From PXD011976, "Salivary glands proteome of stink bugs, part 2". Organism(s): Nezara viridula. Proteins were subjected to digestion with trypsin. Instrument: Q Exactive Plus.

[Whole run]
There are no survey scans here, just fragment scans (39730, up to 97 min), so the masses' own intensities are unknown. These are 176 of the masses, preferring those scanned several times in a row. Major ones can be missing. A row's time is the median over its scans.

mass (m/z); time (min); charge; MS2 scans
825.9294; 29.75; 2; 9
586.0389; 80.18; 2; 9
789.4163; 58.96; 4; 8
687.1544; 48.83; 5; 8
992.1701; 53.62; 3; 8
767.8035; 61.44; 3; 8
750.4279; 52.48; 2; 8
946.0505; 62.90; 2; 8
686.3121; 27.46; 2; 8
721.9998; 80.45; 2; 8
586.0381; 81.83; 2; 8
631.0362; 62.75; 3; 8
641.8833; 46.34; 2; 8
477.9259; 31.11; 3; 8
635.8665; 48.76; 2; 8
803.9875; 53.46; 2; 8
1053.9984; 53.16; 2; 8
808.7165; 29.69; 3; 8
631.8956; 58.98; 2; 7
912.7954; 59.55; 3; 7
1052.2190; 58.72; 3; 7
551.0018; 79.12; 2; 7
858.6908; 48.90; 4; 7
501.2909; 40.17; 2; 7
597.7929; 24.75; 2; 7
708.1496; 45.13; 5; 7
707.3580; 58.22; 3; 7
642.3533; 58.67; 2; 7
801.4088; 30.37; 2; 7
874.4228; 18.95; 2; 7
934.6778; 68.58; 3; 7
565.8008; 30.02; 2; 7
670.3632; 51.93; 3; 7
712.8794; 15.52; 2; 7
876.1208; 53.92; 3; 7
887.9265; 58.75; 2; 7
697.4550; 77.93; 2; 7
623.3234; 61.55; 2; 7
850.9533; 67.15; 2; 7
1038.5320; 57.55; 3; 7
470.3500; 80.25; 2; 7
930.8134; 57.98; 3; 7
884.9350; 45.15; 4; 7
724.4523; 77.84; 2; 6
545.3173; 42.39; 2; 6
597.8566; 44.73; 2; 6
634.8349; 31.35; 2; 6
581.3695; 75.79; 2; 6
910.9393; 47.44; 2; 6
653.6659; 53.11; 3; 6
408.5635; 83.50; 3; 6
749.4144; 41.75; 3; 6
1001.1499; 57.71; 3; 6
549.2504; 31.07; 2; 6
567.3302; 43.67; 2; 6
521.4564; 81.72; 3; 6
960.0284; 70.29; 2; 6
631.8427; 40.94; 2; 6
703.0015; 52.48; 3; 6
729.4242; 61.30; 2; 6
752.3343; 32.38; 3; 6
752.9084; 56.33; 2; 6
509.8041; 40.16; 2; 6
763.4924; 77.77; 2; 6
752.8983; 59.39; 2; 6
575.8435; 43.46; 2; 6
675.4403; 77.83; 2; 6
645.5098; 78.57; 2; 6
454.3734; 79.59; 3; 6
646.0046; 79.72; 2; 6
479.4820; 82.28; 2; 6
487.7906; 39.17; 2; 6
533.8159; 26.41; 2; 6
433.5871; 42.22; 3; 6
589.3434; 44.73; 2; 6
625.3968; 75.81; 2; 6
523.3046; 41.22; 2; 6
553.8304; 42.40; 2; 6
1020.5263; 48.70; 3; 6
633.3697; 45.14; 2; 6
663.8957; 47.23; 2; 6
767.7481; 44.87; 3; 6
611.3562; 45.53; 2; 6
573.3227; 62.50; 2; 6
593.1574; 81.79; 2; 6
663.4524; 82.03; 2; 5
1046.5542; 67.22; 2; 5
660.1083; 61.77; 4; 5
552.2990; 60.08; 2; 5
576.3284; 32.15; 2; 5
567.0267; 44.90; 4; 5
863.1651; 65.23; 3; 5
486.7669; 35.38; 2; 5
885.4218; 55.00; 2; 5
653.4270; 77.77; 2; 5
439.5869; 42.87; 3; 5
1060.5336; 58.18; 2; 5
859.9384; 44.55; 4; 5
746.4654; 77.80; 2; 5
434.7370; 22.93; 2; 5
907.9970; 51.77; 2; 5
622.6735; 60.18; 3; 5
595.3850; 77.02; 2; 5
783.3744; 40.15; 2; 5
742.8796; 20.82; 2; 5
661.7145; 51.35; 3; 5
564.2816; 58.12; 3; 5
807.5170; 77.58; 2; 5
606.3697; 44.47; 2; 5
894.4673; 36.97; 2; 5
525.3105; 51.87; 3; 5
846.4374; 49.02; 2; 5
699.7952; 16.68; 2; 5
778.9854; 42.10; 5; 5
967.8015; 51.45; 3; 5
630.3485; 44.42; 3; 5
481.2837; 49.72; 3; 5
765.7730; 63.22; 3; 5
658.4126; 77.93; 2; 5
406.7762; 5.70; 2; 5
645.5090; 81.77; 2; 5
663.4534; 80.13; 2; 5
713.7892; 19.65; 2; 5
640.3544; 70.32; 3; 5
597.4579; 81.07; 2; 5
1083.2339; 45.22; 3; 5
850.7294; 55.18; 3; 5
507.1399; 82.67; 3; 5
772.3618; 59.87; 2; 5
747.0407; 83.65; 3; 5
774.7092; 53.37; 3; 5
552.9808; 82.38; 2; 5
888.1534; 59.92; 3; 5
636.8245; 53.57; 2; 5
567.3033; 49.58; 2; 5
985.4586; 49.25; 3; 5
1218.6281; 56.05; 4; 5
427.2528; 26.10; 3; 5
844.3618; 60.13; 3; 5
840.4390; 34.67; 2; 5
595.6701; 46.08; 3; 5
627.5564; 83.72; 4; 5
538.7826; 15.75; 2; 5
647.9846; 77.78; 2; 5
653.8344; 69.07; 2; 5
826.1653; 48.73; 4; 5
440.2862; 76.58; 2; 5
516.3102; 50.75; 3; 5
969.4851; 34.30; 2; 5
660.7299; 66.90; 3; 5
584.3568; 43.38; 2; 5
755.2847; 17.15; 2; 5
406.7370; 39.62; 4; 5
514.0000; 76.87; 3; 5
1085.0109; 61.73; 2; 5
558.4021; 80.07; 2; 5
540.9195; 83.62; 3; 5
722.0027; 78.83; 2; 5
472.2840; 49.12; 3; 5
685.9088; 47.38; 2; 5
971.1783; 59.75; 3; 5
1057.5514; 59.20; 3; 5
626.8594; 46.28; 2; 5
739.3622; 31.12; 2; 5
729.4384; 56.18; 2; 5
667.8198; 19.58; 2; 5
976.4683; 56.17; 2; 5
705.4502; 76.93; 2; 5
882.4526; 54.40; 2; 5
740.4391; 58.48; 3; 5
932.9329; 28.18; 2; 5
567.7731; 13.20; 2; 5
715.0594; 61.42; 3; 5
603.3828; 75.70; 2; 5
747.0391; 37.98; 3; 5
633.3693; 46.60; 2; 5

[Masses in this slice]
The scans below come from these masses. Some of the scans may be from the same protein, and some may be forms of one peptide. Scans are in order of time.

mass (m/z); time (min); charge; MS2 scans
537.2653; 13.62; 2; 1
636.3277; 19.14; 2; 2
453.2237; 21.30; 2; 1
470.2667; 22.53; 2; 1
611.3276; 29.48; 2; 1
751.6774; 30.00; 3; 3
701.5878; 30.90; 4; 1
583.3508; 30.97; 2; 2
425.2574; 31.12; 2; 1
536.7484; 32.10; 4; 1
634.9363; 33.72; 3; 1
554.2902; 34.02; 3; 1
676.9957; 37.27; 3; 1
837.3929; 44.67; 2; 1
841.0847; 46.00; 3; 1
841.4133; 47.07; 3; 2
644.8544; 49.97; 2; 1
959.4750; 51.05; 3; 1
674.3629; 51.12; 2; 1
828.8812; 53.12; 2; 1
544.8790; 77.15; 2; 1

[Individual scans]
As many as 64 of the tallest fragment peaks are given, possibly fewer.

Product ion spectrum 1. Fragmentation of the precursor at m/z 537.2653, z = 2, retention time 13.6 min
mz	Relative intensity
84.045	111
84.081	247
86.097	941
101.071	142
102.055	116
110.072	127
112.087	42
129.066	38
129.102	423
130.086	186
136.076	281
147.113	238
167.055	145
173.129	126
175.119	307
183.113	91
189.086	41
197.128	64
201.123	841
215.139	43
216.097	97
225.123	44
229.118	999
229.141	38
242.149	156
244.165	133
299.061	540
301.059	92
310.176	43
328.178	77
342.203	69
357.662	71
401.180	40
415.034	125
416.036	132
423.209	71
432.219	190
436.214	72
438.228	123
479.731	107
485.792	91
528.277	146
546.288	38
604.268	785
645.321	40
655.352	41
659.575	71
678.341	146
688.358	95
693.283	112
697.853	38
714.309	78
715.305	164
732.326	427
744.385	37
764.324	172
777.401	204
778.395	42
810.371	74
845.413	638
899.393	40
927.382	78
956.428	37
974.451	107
Fragment assignments:
229.118 b2
86.097 imm L/I
201.123 a2
604.268 y6
845.413 y8
732.326 y7
175.119 y1
715.305 y7-NH3
242.149 int. LQ
101.071 imm Q
102.055 imm E
84.045 imm E-H2O
714.309 y7-H2O
423.209 y8(2+)
357.662 y7-H2O(2+)
342.203 b3
112.087 imm R-NH3
401.180 y4-NH3
Best match: DLLQGEEGGR 90%
Source protein: Uncharacterized protein (NEZAVI_LOCUS13381, A0A9P0HNR7)

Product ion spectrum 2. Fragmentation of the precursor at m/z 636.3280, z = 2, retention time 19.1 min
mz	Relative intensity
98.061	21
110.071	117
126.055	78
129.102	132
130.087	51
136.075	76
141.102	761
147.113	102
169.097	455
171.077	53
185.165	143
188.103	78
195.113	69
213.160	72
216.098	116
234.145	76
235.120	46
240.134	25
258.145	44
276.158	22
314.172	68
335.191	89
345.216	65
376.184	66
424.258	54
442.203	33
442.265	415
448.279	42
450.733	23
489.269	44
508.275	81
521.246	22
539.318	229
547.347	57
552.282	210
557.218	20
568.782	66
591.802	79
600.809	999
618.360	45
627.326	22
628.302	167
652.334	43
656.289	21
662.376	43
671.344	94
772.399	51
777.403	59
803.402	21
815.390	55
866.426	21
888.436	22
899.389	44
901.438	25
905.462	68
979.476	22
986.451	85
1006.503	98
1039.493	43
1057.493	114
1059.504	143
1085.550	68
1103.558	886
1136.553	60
Fragment assignments:
600.809 y11(2+)
1103.558 y10
141.102 a2
169.097 b2
552.282 y10(2+)
185.165 int. VL-CO
129.102 y1-H2O
147.113 y1
1006.503 y9
335.191 y3
591.802 y11-H2O(2+)
234.145 y2
213.160 int. VL
195.113 int. PP
905.462 y8
1085.550 y10-H2O
777.403 y7
547.347 y5
130.087 y1-NH3
662.376 y6
448.279 y4
888.436 y8-NH3
627.326 p-H2O(2+)
656.289 int. PTQDDV
557.218 int. PTQDD
Best match: APPTQDDVLTSK 99%
Source protein: Adenylate kinase (Ak2, A0A9P0MT04)

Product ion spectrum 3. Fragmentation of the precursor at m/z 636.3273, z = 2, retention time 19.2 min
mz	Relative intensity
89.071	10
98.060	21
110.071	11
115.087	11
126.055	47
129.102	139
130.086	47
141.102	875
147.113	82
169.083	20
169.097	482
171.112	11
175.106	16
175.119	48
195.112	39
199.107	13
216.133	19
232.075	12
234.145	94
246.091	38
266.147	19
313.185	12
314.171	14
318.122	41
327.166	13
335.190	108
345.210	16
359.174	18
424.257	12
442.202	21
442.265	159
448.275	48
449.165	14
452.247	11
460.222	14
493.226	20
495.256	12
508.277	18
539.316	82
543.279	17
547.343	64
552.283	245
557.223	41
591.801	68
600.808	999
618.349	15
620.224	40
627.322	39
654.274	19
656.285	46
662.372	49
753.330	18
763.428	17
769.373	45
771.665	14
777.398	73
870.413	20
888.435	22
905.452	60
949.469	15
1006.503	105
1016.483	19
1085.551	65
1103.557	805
Same precursor as scan 2 and at about the same time. The peaks in common include that scan's y5, y6, y7, y8, y9, y10, y10(2+) and y11(2+).
Fragment assignments:
600.808 y11(2+)
141.102 a2
1103.557 y10
169.097 b2
552.283 y10(2+)
129.102 y1-H2O
335.190 y3
1006.503 y9
234.145 y2
147.113 y1
777.398 y7
591.801 y11-H2O(2+)
1085.551 y10-H2O
547.343 y5
905.452 y8
662.372 y6
448.275 y4
130.086 y1-NH3
656.285 int. PTQDDV
557.223 int. PTQDD
195.112 int. PP
627.322 p-H2O(2+)
888.435 y8-NH3
654.274 int. PPTQDD
266.147 b3
216.133 y2-H2O
543.279 y10-H2O(2+)
199.107 int. PT
327.166 int. PTQ
495.256 b5
171.112 int. PT-CO
Best match: APPTQDDVLTSK 99%
Source protein: Adenylate kinase (Ak2, A0A9P0MT04)

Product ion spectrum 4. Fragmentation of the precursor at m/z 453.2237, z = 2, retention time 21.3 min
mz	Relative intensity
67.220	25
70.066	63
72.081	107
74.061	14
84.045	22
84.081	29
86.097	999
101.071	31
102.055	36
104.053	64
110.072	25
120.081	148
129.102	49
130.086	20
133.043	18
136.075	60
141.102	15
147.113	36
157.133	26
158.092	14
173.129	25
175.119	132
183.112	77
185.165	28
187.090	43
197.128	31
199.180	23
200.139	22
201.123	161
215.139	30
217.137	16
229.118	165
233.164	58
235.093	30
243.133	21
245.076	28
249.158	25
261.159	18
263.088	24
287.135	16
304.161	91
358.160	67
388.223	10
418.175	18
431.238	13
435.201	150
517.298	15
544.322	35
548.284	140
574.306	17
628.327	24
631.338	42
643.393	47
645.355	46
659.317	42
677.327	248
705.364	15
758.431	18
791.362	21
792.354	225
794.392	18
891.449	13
Fragment assignments:
86.097 imm L/I
677.327 y5
792.354 y6
229.118 b2
201.123 a2
435.201 y3
548.284 y4
175.119 y1
304.161 y2
358.160 b3
104.053 imm M
659.317 y5-H2O
102.055 imm E
215.139 int. EL-CO
245.076 int. DE
84.045 imm E-H2O
243.133 int. EL
418.175 y3-NH3
287.135 y2-NH3
158.092 y1-NH3
Best match: LDELMER 99%
Source protein: Adenylate kinase (Ak2, A0A9P0MT04)

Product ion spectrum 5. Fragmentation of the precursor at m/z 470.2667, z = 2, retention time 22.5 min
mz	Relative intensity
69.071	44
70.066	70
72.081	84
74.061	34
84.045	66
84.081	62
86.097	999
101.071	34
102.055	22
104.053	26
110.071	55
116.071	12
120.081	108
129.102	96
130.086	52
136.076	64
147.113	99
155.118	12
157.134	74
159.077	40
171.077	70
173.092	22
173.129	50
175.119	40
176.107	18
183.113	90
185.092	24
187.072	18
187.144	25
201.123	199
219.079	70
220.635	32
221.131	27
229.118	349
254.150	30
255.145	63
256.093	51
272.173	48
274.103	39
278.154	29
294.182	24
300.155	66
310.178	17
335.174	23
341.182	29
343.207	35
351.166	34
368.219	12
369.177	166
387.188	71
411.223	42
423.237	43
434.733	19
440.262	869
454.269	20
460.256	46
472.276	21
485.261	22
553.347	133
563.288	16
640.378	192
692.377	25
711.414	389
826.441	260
Fragment assignments:
86.097 imm L/I
440.262 y4
711.414 y7
229.118 b2
826.441 y8
201.123 a2
640.378 y6
369.177 b4-H2O
553.347 y5
387.188 b4
70.066 imm P
300.155 b3
255.145 y2-NH3
256.093 int. DAS-H2O
272.173 y2
423.237 y4-NH3
159.077 int. AS
175.119 y1
274.103 int. DAS
343.207 y3
220.635 y4(2+)
187.072 int. DA
Best match: IDASLPAPR 99%
Source protein: Adenylate kinase (Ak2, A0A9P0MT04)

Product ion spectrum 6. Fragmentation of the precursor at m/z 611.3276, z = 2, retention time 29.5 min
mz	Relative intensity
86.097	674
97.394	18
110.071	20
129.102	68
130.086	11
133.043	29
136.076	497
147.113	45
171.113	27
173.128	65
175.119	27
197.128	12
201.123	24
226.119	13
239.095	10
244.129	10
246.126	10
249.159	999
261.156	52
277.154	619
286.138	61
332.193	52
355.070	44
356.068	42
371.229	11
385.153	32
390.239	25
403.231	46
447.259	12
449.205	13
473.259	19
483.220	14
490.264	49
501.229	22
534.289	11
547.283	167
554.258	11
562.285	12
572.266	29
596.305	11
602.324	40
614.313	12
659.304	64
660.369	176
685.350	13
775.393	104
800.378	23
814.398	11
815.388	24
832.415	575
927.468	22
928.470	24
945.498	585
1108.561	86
Fragment assignments:
249.159 a2
86.097 imm L/I
277.154 b2
945.498 y10
832.415 y9
136.076 imm Y
660.369 y7
547.283 y6
775.393 y8
1108.561 y11
129.102 y1-H2O
286.138 int. IGD
261.156 y2
332.193 y3
490.264 y5
403.231 y4
147.113 y1
602.324 p-H2O(2+)
171.113 int. IG
390.239 b3
928.470 y10-NH3
815.388 y9-NH3
449.205 int. YIGD
562.285 b5
447.259 b4
814.398 y9-H2O
130.086 y1-NH3
534.289 a5
244.129 y2-NH3
Best match: IYIGDLGSAANK 99%
Source protein: Uncharacterized protein (NEZAVI_LOCUS6936, A0A9P0H7L5)

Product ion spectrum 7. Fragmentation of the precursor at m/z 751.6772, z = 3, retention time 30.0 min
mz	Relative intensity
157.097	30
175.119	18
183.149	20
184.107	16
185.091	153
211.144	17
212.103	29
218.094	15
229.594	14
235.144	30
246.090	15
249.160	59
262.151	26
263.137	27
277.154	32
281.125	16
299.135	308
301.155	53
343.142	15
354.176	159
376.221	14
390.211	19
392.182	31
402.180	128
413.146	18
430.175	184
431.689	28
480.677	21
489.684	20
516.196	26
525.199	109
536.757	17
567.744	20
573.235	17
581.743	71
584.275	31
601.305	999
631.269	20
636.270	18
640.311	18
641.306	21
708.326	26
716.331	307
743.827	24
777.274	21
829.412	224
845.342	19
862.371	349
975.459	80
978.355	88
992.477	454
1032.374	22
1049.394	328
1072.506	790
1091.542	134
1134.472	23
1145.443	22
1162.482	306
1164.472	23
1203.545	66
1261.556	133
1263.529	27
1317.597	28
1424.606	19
Fragment assignments: none made
Best match: no reliable match

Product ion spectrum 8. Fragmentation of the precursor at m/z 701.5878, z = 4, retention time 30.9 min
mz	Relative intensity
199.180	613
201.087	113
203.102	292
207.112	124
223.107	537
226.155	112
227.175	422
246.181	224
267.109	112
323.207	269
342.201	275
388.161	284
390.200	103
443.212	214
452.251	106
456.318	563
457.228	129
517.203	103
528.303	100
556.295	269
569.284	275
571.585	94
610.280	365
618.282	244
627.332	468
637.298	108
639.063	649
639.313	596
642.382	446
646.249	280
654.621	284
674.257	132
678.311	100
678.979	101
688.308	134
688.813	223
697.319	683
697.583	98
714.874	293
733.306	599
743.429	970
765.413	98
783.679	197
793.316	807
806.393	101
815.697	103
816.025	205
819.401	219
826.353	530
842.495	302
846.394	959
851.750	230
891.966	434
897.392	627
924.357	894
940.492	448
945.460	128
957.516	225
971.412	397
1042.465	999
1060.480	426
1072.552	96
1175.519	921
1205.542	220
Fragment assignments:
743.429 y7
924.357 b7
793.316 b6
639.063 y22(4+)
639.313 y22(4+)+i
456.318 y4
223.107 a2
627.332 y17(3+)
940.492 y17(2+)
642.382 y6
891.966 y16(2+)
842.495 y8
714.874 y13(2+)
388.161 b3
654.621 b16(3+)
646.249 b5
323.207 int. PPK
851.750 y22(3+)
957.516 y9
246.181 y2
688.813 b11(2+)+i
816.025 b21(3+)+i
688.308 b11(2+)
226.155 int. PK
267.109 int. HE
452.251 int. PPKE
815.697 b21(3+)
517.203 b4
1072.552 y10
Best match: SYHEEFMPPKEPMKDDVTGEPLVK 99%
Source protein: Adenylate kinase (Ak2, A0A9P0MT04)

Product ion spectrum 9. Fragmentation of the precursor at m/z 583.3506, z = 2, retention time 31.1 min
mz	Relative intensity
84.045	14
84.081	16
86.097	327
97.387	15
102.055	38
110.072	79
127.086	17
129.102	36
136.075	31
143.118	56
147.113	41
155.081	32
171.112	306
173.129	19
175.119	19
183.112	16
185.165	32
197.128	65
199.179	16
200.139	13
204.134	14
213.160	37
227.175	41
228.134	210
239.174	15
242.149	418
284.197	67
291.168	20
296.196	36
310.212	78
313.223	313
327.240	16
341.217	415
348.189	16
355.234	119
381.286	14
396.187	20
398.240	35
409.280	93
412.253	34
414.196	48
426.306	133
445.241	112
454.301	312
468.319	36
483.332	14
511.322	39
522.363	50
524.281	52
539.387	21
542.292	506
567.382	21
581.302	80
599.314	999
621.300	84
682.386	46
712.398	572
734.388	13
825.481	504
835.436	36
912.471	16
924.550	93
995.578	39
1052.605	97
Fragment assignments:
599.314 y7
712.398 y8
542.292 y6
825.481 y9
242.149 b3
341.217 b4
86.097 imm L/I
313.223 a4
454.301 b5
171.112 b2
228.134 int. GAV
426.306 a5
445.241 y5
1052.605 y12
924.550 y10
581.302 y7-H2O
284.197 int. AVL
143.118 a2
524.281 y6-H2O
227.175 int. LL
147.113 y1
995.578 y11
213.160 int. VL
129.102 y1-H2O
185.165 int. VL-CO
155.081 int. GP
539.387 a6
567.382 b6
396.187 int. PPGSG
291.168 y3
127.086 int. GP-CO
84.081 imm K-NH3
199.179 int. LL-CO
348.189 y4
204.134 y2
Best match: IGAVLLGPPGSGK 99%
Source protein: Adenylate kinase (Ak2, A0A9P0MT04)

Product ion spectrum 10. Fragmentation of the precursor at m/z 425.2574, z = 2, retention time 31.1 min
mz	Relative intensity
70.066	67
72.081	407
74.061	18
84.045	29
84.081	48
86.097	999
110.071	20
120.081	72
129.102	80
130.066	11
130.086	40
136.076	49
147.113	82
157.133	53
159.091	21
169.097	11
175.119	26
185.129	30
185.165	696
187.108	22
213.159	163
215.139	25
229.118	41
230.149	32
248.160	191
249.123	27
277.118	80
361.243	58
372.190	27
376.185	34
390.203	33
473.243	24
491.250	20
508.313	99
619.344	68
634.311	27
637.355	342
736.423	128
Fragment assignments:
86.097 imm L/I
185.165 a2
72.081 imm V
637.355 y5
248.160 y2
213.159 b2
736.423 y6
508.313 y4
147.113 y1
277.118 int. EF
129.102 y1-H2O
120.081 imm F
619.344 y5-H2O
361.243 y3
84.081 imm K-NH3
229.118 int. VE
130.086 y1-NH3
376.185 int. VEF
390.203 int. EFL
230.149 y2-H2O
84.045 imm E-H2O
372.190 int. EFL-H2O
249.123 int. EF-CO
215.139 int. LT
491.250 int. EFLT
74.061 imm T
Best match: LVEFLTK 99%
Source protein: Protein Mo25 (NEZAVI_LOCUS226, A0A9P0DYW5)

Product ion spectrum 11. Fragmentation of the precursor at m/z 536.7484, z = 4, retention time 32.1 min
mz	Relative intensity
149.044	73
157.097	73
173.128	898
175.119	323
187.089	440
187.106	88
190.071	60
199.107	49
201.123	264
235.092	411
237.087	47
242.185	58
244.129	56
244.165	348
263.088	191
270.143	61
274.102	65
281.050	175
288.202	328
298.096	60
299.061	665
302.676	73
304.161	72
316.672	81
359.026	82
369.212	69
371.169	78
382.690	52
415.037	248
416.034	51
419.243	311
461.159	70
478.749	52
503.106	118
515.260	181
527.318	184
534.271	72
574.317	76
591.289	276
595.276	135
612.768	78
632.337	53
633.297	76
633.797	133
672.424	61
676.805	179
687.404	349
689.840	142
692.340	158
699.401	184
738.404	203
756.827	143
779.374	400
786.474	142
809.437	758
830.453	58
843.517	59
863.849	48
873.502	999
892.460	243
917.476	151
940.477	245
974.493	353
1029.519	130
Fragment assignments:
779.374 y7
288.202 y2
175.119 y1
419.243 y3
591.289 y5
892.460 y8
515.260 y9(2+)
676.805 y11(2+)
692.340 y6
756.827 y12(2+)
595.276 y10(2+)
1029.519 y9
316.672 b5(2+)
534.271 y4
461.159 int. YC[+57.0215]H
274.102 int. TGD
242.185 b2
632.337 b5
Best match: LKENFC[+57.0215]YC[+57.0215]HLSTGDMLR 99%
Source protein: Adenylate kinase (Ak2, A0A9P0MT04)
Likely co-fragmented peptide: VGSMNDLLPK, charge 2, m/z 537.29; its peaks: b2 157.097, b3 244.129, y2 244.165, y6 699.401, y8 917.476, y9 974.493

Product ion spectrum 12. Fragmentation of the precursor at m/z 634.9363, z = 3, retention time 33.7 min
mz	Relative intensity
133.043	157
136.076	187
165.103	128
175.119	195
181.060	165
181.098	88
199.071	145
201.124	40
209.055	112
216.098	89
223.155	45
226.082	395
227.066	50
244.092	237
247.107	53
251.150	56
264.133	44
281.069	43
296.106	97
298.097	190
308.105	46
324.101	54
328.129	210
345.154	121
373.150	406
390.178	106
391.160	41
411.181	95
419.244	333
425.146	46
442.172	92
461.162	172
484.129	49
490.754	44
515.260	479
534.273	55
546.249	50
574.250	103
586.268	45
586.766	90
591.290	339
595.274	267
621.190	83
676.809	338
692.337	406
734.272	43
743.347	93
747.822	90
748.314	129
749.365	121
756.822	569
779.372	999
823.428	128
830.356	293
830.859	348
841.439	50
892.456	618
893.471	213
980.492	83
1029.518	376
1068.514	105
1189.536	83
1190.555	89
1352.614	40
Relative to scan 11, the neutral mass is about 241.18 Da lighter. The peaks in common include scan 11's y6, y7, y8, y9, y9(2+), y10(2+), y11(2+) and y12(2+). Shifted by that mass: scan 11's b5 to 391.160 (b3 here).
Fragment assignments:
779.372 y7
892.456 y8
756.822 y12(2+)
515.260 y9(2+)
373.150 b3-H2O
692.337 y6
226.082 b2-H2O
1029.518 y9
830.859 y13(2+)+i
591.290 y5
676.809 y11(2+)
419.244 y3
830.356 y13(2+)
595.274 y10(2+)
244.092 b2
175.119 y1
298.097 int. C[+57.0215]H
136.076 imm Y
461.162 int. YC[+57.0215]H
133.043 imm C(cam)
748.314 y12-NH3(2+)
296.106 int. C[+57.0215]Y-CO
411.181 int. C[+57.0215]HL
586.766 y10-NH3(2+)
747.822 y12-H2O(2+)
216.098 a2
1189.536 y10
621.190 int. C[+57.0215]YC[+57.0215]H
251.150 int. HL
534.273 y4
324.101 int. C[+57.0215]Y
227.066 b2-NH3
484.129 int. C[+57.0215]YC[+57.0215]
308.105 int. FC[+57.0215]
223.155 int. HL-CO
586.268 y10-H2O(2+)
734.272 b12-NH3(2+)
391.160 b3
1352.614 y11
201.124 int. LS
Best match: ENFC[+57.0215]YC[+57.0215]HLSTGDMLR 99%
Source protein: Adenylate kinase (Ak2, A0A9P0MT04)

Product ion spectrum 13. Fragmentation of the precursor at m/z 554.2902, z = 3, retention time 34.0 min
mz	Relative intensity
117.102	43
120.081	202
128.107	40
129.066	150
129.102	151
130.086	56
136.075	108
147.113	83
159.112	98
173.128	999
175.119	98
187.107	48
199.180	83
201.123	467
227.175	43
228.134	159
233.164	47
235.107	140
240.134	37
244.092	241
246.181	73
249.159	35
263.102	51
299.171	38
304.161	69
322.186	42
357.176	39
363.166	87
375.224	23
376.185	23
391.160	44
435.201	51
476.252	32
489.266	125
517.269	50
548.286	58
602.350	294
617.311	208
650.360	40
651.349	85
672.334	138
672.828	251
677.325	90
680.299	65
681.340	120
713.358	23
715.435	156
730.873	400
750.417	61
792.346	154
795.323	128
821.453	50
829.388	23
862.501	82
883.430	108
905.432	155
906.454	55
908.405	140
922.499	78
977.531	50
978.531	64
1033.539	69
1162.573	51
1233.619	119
Against scan 4, the neutral mass is about 755.42 Da heavier. Recurring here: that scan's y1, y2, y3, y4, y5 and y6.
Fragment assignments:
173.128 a2
201.123 b2
730.873 y12(2+)
672.828 y11-NH3(2+)
617.311 y10(2+)
228.134 int. VQ
905.432 y7
792.346 y6
672.334 y11-H2O(2+)
681.340 y11(2+)
1233.619 y10
175.119 y1
677.325 y5
304.161 y2
1033.539 y8
548.286 y4
435.201 y3
1162.573 y9
517.269 y8(2+)
299.171 int. VQA
Best match: TVVQAEKLDELMER 99%
Source protein: Adenylate kinase (Ak2, A0A9P0MT04)
Likely co-fragmented peptide: GADFIINEVK, charge 2, m/z 553.30; its peaks: b2 129.066, y1 147.113, b3 244.092, y2 246.181, y3 375.224, b4 391.160, y4 489.266, y5 602.350, y6 715.435, y7 862.501, y8 977.531

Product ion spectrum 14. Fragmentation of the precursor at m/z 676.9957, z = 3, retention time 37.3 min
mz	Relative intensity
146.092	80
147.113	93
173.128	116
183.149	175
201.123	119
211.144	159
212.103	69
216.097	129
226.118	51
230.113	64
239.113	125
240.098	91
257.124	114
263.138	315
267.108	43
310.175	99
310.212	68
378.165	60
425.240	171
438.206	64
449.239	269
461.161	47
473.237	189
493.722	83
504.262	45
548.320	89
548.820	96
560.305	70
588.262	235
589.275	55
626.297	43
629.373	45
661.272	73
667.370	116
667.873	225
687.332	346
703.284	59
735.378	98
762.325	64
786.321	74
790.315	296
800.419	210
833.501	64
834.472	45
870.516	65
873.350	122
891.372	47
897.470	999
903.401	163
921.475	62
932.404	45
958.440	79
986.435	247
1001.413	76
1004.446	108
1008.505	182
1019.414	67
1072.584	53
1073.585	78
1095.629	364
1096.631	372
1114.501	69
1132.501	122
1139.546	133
Fragment assignments:
897.470 y7
687.332 y5
790.315 b6
449.239 y7(2+)
986.435 b8-H2O
588.262 y4
800.419 y6
473.237 y3
1008.505 y8-NH3
183.149 int. PL-CO
425.240 int. PLVD
903.401 b7
211.144 int. PL
239.113 int. HE-CO
1132.501 b9
201.123 b2
173.128 a2
1004.446 b8
310.175 y2
147.113 y1
493.722 b8-H2O(2+)
958.440 y15(2+)
661.272 b5
1114.501 b9-H2O
212.103 int. TQ-H2O
310.212 int. PLV
762.325 a6
230.113 int. TQ
378.165 int. VDY
226.118 int. QP
461.161 int. C[+57.0215]YH
504.262 y8-H2O(2+)
267.108 int. HE
Best match: LSC[+57.0215]YHELTQPLVDYYK 99%
Source protein: Adenylate kinase (Ak2, A0A9P0MT04)

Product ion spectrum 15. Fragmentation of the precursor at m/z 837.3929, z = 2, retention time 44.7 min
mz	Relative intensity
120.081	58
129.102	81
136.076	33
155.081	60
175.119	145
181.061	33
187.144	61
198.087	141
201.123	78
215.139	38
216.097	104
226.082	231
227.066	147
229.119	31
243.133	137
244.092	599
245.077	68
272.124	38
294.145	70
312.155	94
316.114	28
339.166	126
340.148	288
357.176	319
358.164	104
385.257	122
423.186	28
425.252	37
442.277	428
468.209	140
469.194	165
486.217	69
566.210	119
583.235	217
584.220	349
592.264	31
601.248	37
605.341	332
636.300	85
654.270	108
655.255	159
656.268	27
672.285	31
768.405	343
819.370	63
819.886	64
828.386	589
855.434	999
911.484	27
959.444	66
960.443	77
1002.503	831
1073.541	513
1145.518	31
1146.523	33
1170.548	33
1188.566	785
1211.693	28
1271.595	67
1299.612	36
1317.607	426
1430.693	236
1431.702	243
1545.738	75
Fragment assignments:
855.434 y7
1002.503 y8
1188.566 y10
244.092 b2
828.386 p-H2O(2+)
1073.541 y9
442.277 y4
1317.607 y11
584.220 b5-NH3
768.405 y6
605.341 y5
357.176 b3
340.148 b3-NH3
1431.702 y12+i
1430.693 y12
226.082 b2-H2O
583.235 b5-H2O
469.194 b4-NH3
655.255 b6-NH3
227.066 b2-NH3
175.119 y1
468.209 b4-H2O
243.133 int. LE
339.166 b3-H2O
385.257 y3
654.270 b6-H2O
216.097 a2
358.164 int. DLE
201.123 int. DL-CO
486.217 b4
245.077 int. ED
155.081 int. GP
120.081 imm F
215.139 int. LE-CO
601.248 b5
425.252 y4-NH3
1299.612 y11-H2O
136.076 imm Y
1170.548 y10-H2O
229.119 int. DL
672.285 b6
316.114 int. EDA
Best match: QDLEDAFSYYGPIR 99%
Source protein: Uncharacterized protein (NEZAVI_LOCUS6936, A0A9P0H7L5)

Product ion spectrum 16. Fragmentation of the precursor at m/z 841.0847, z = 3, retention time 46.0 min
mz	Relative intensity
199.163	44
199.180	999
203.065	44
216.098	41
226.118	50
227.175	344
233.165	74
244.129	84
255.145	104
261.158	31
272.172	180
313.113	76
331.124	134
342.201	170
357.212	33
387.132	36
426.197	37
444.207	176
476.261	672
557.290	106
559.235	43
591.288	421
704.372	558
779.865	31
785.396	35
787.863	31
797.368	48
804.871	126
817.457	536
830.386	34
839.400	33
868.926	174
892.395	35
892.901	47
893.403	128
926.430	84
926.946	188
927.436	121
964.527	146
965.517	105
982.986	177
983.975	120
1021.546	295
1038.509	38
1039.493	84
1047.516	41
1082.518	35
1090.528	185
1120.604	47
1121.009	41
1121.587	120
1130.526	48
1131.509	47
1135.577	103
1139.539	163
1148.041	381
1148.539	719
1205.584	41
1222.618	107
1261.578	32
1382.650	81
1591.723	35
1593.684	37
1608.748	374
Fragment assignments:
199.180 a2
1148.539 y20(2+)+i
476.261 y4
704.372 y6
817.457 y7
591.288 y5
1148.041 y20(2+)
1608.748 y14
227.175 b2
1021.546 y9
1090.528 y19(2+)
272.172 y2
982.986 y17(2+)
444.207 int. IDSQ
868.926 y15(2+)
342.201 b3
1139.539 y20-NH3(2+)
964.527 y8
331.124 int. DSQ
804.871 y14(2+)
1121.587 b10-H2O
1222.618 y11
557.290 b5
255.145 y2-NH3
1135.577 y10
244.129 int. DK
926.430 y16(2+)
1382.650 y12
313.113 int. DSQ-H2O
233.165 int. FL-CO
203.065 int. DS
216.098 int. SQ
1205.584 y11-NH3
1038.509 y18-NH3(2+)
387.132 int. PEC[+57.0215]
1591.723 y14-NH3
785.396 b7
357.212 int. LDK
261.158 int. FL
Best match: LIDSQLDKPEC[+57.0215]SNGFLLDGFPR 99%
Source protein: Adenylate kinase (Ak2, A0A9P0MT04)

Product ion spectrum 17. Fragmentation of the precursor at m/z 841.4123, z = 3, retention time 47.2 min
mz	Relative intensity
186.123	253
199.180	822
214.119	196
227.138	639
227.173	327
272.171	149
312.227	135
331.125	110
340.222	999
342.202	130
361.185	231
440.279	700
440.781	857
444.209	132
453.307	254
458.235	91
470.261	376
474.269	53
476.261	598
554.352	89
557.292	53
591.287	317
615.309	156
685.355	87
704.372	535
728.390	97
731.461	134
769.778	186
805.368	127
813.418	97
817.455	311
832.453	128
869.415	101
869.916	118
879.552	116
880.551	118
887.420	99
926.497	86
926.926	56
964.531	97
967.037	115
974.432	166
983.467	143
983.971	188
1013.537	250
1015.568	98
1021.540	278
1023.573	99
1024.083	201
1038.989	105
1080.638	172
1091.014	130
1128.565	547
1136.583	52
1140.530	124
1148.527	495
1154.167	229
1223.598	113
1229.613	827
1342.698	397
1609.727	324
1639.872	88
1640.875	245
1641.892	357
Compared with scan 16, the neutral mass is about 0.98 Da heavier. Shared peaks include that scan's b5, y2, y4, y5, y6, y7, y8 and y9. Shifted by that mass, divided by the ion's charge: that scan's y11 to 1223.598, y14 to 1609.727, y14(2+) to 805.368, y15(2+) to 869.415, y16(2+) to 926.926.
Fragment assignments:
199.180 a2
476.261 y4
704.372 y6
1148.527 y20(2+)
227.173 b2
1609.727 y14
591.287 y5
817.455 y7
1021.540 y9
983.971 y17(2+)+i
272.171 y2
983.467 y17(2+)
444.209 int. IDSQ
1091.014 y19(2+)
342.202 b3
805.368 y14(2+)
869.916 y15(2+)+i
1223.598 y11
331.125 int. DSQ
1038.989 y18-NH3(2+)
869.415 y15(2+)
964.531 y8
926.926 y16(2+)
557.292 b5
Best match: LIDSQLDKPEC[+57.0215]SN[+0.9840]GFLLDGFPR 98%
Source protein: Adenylate kinase (Ak2, A0A9P0MT04)

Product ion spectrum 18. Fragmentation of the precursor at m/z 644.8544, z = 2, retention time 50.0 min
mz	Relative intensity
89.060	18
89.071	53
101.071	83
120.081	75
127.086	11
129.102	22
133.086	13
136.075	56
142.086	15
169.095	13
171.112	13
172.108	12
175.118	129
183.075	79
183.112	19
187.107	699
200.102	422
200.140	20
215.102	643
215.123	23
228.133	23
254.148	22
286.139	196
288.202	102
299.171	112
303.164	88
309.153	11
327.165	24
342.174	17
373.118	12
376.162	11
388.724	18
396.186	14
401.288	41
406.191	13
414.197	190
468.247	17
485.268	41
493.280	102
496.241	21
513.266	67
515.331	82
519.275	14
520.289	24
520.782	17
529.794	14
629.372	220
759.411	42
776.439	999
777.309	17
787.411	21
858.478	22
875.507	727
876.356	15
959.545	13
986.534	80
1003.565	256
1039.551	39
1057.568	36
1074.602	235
Fragment assignments:
776.439 y6
875.507 y7
187.107 a2
215.102 b2
200.102 int. AQ
1003.565 y8
1074.602 y9
629.372 y5
286.139 b3
414.197 b4
175.118 y1
299.171 int. VAQ
288.202 y2
101.071 imm Q
515.331 y4
986.534 y8-NH3
120.081 imm F
513.266 b5
759.411 y6-NH3
485.268 a5
401.288 y3
1057.568 y9-NH3
228.133 int. QV
858.478 y7-NH3
496.241 b5-NH3
200.140 int. QV-CO
388.724 y6(2+)
342.174 int. NNI
396.186 b4-H2O
171.112 int. VA
172.108 int. AQ-CO
376.162 int. FNN
Best match: DVAQVFNNILR 99%
Source protein: Protein Mo25 (NEZAVI_LOCUS226, A0A9P0DYW5)

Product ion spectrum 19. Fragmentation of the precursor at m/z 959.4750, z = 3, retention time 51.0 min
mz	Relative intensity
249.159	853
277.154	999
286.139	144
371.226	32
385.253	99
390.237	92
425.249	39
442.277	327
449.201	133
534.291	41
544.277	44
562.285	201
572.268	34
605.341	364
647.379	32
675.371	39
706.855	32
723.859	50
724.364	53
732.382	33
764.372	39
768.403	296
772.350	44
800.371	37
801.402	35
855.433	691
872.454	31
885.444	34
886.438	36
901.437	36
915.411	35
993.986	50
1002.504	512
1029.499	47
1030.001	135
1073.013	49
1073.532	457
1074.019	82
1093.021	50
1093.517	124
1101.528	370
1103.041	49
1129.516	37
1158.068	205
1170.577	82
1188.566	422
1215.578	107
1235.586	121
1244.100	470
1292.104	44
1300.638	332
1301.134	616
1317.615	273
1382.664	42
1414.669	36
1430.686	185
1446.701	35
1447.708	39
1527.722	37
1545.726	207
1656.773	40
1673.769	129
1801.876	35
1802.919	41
Relative to scan 15, the neutral mass is about 1202.63 Da heavier. Recurring here: scan 15's y5, y6, y7, y8, y9, y10, y11 and y12. Shifted by that mass: scan 15's b2 to 1446.701 (b14 here).
Fragment assignments:
277.154 b2
249.159 a2
855.433 y7
1301.134 y24(2+)+i
1002.504 y8
1244.100 y23(2+)
1073.532 y9
1188.566 y10
1101.528 y20(2+)
605.341 y5
1300.638 y24(2+)
442.277 y4
768.403 y6
1317.615 y11
1545.726 y13
1158.068 y21(2+)
562.285 b5
1430.686 y12
286.139 int. IGD
449.201 int. YIGD
1673.769 y14
1093.517 y20-NH3(2+)+i
1235.586 y23-NH3(2+)
1215.578 y22(2+)
385.253 y3
390.237 b3
724.364 b14(2+)+i
1093.021 y20-NH3(2+)
723.859 b14(2+)
993.986 y17(2+)
1073.013 y19(2+)
1029.499 y18(2+)
1292.104 y24-NH3(2+)
544.277 b5-H2O
534.291 a5
1656.773 y14-NH3
425.249 y4-NH3
1447.708 b14+i
675.371 b6
1527.722 y13-H2O
901.437 y15(2+)
1446.701 b14
801.402 b8-H2O
1801.876 y15
732.382 b7
647.379 a6
706.855 y12-H2O(2+)
872.454 b9-H2O
Best match: IYIGDLGSAANKQDLEDAFSYYGPIR 99%
Source protein: Uncharacterized protein (NEZAVI_LOCUS6936, A0A9P0H7L5)

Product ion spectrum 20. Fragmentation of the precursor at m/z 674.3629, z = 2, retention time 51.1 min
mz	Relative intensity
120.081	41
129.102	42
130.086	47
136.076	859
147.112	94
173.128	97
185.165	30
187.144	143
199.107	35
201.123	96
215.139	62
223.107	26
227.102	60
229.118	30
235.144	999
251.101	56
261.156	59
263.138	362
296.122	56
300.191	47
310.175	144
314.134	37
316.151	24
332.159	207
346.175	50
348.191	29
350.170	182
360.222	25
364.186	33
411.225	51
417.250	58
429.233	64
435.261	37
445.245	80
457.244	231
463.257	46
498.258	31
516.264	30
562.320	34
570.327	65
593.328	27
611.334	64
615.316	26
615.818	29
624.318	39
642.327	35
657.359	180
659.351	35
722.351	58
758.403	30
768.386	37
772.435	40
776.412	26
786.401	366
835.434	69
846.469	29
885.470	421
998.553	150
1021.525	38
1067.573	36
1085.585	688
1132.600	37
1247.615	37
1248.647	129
Fragment assignments:
235.144 a2
136.076 imm Y
1085.585 y9
885.470 y7
786.401 y6
263.138 b2
457.244 y3
332.159 b3-H2O
350.170 b3
657.359 y5
998.553 y8
310.175 y2
1248.647 y10
173.128 int. SL-CO
201.123 int. SL
147.112 y1
445.245 b4-H2O
570.327 y4
429.233 int. SLVE
251.101 int. YS
346.175 int. YSL-H2O
300.191 int. SLV
130.086 y1-NH3
463.257 b4
129.102 y1-H2O
120.081 imm F
435.261 a4
768.386 y6-H2O
1067.573 y9-H2O
562.320 b5
364.186 int. YSL
229.118 int. VE
615.818 y10-H2O(2+)
348.191 int. SIF
223.107 int. YS-CO
316.151 int. VES
Best match: VYSLVESIFYK 99%
Source protein: Adenylate kinase (Ak2, A0A9P0MT04)
Likely co-fragmented peptide: QAALFAGLPESVIC[+57.0215]TTVNK, charge 3, m/z 673.69; its peaks: y2 261.156, y3 360.222, b7 659.351, y6 722.351, b8 772.435, y7 835.434

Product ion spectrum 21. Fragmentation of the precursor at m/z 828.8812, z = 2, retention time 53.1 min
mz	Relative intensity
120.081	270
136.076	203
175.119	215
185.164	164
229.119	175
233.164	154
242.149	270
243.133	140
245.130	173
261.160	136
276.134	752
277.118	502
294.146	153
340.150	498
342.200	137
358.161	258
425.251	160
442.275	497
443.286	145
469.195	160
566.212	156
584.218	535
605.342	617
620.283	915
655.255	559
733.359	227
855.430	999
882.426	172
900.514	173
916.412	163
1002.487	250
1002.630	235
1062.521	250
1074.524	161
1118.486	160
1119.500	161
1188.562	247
Against scan 15, the neutral mass is about 17.02 Da lighter. Recurring here: that scan's y1, y4, y5, y7, y8 and y10. Moved by the same mass: that scan's b3 to 340.150, b4 to 469.195, b5 to 584.218, b6 to 655.255.
Fragment assignments:
855.430 y7
605.342 y5
655.255 b6
584.218 b5
340.150 b3
442.275 y4
120.081 imm F
358.161 int. DLE
1002.487 y8
1188.562 y10
175.119 y1
136.076 imm Y
229.119 int. DL
425.251 y4-NH3
469.195 b4
566.212 b5-H2O
243.133 int. LE
Best match: [-17.0265]-QDLEDAFSYYGPIR 99%
Source protein: Uncharacterized protein (NEZAVI_LOCUS6936, A0A9P0H7L5)

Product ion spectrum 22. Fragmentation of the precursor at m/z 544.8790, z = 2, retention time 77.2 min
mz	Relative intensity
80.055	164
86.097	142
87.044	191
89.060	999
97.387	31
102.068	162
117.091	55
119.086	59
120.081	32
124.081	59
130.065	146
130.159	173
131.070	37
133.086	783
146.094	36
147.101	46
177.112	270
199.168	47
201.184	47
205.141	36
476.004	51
Fragment assignments: none made
Best match: no confident match

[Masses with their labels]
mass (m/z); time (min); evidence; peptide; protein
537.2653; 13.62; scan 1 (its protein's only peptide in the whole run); DLLQGEEGGR; Uncharacterized protein (A0A9P0HNR7) (rests on one peptide)
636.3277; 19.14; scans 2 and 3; APPTQDDVLTSK; Ak2
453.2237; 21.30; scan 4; LDELMER; Ak2
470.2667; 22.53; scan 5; IDASLPAPR; Ak2
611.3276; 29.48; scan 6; IYIGDLGSAANK; Uncharacterized protein (A0A9P0H7L5)
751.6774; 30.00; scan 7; unlabelled; -
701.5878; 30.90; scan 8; SYHEEFMPPKEPMKDDVTGEPLVK; Ak2
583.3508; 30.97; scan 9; IGAVLLGPPGSGK; Ak2
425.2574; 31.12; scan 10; LVEFLTK; Protein Mo25 (A0A9P0DYW5)
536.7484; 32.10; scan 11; LKENFC[+57.0215]YC[+57.0215]HLSTGDMLR; Ak2
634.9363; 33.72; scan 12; ENFC[+57.0215]YC[+57.0215]HLSTGDMLR; Ak2
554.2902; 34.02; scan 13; TVVQAEKLDELMER; Ak2
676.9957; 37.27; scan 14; LSC[+57.0215]YHELTQPLVDYYK; Ak2
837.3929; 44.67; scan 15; QDLEDAFSYYGPIR; Uncharacterized protein (A0A9P0H7L5)
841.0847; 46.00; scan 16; LIDSQLDKPEC[+57.0215]SNGFLLDGFPR; Ak2
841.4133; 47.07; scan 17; LIDSQLDKPEC[+57.0215]SN[+0.9840]GFLLDGFPR; Ak2
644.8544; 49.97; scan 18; DVAQVFNNILR; Protein Mo25 (A0A9P0DYW5)
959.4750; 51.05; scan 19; IYIGDLGSAANKQDLEDAFSYYGPIR; Uncharacterized protein (A0A9P0H7L5)
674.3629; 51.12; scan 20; VYSLVESIFYK; Ak2
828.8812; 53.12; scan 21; [-17.0265]-QDLEDAFSYYGPIR; Uncharacterized protein (A0A9P0H7L5)
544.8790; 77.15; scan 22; unlabelled; -

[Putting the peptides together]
- Scans 2, 3, 4, 5, 8, 9, 11, 12, 13, 14, 16, 17 and 20: 11 peptides of Adenylate kinase (Ak2, A0A9P0MT04). These scans cover residues 10-34, 41-57, 88-123, 157-180, 193-208 and 216-235 of its 249 residues.
- Scans 6, 15, 19 and 21: 3 peptides of Uncharacterized protein (NEZAVI_LOCUS6936, A0A9P0H7L5). These scans cover residues 13-38 of its 176 residues.
- Scans 10 and 18: 2 peptides of Protein Mo25 (NEZAVI_LOCUS226, A0A9P0DYW5). These scans cover residues 104-114 and 309-315 of its 346 residues.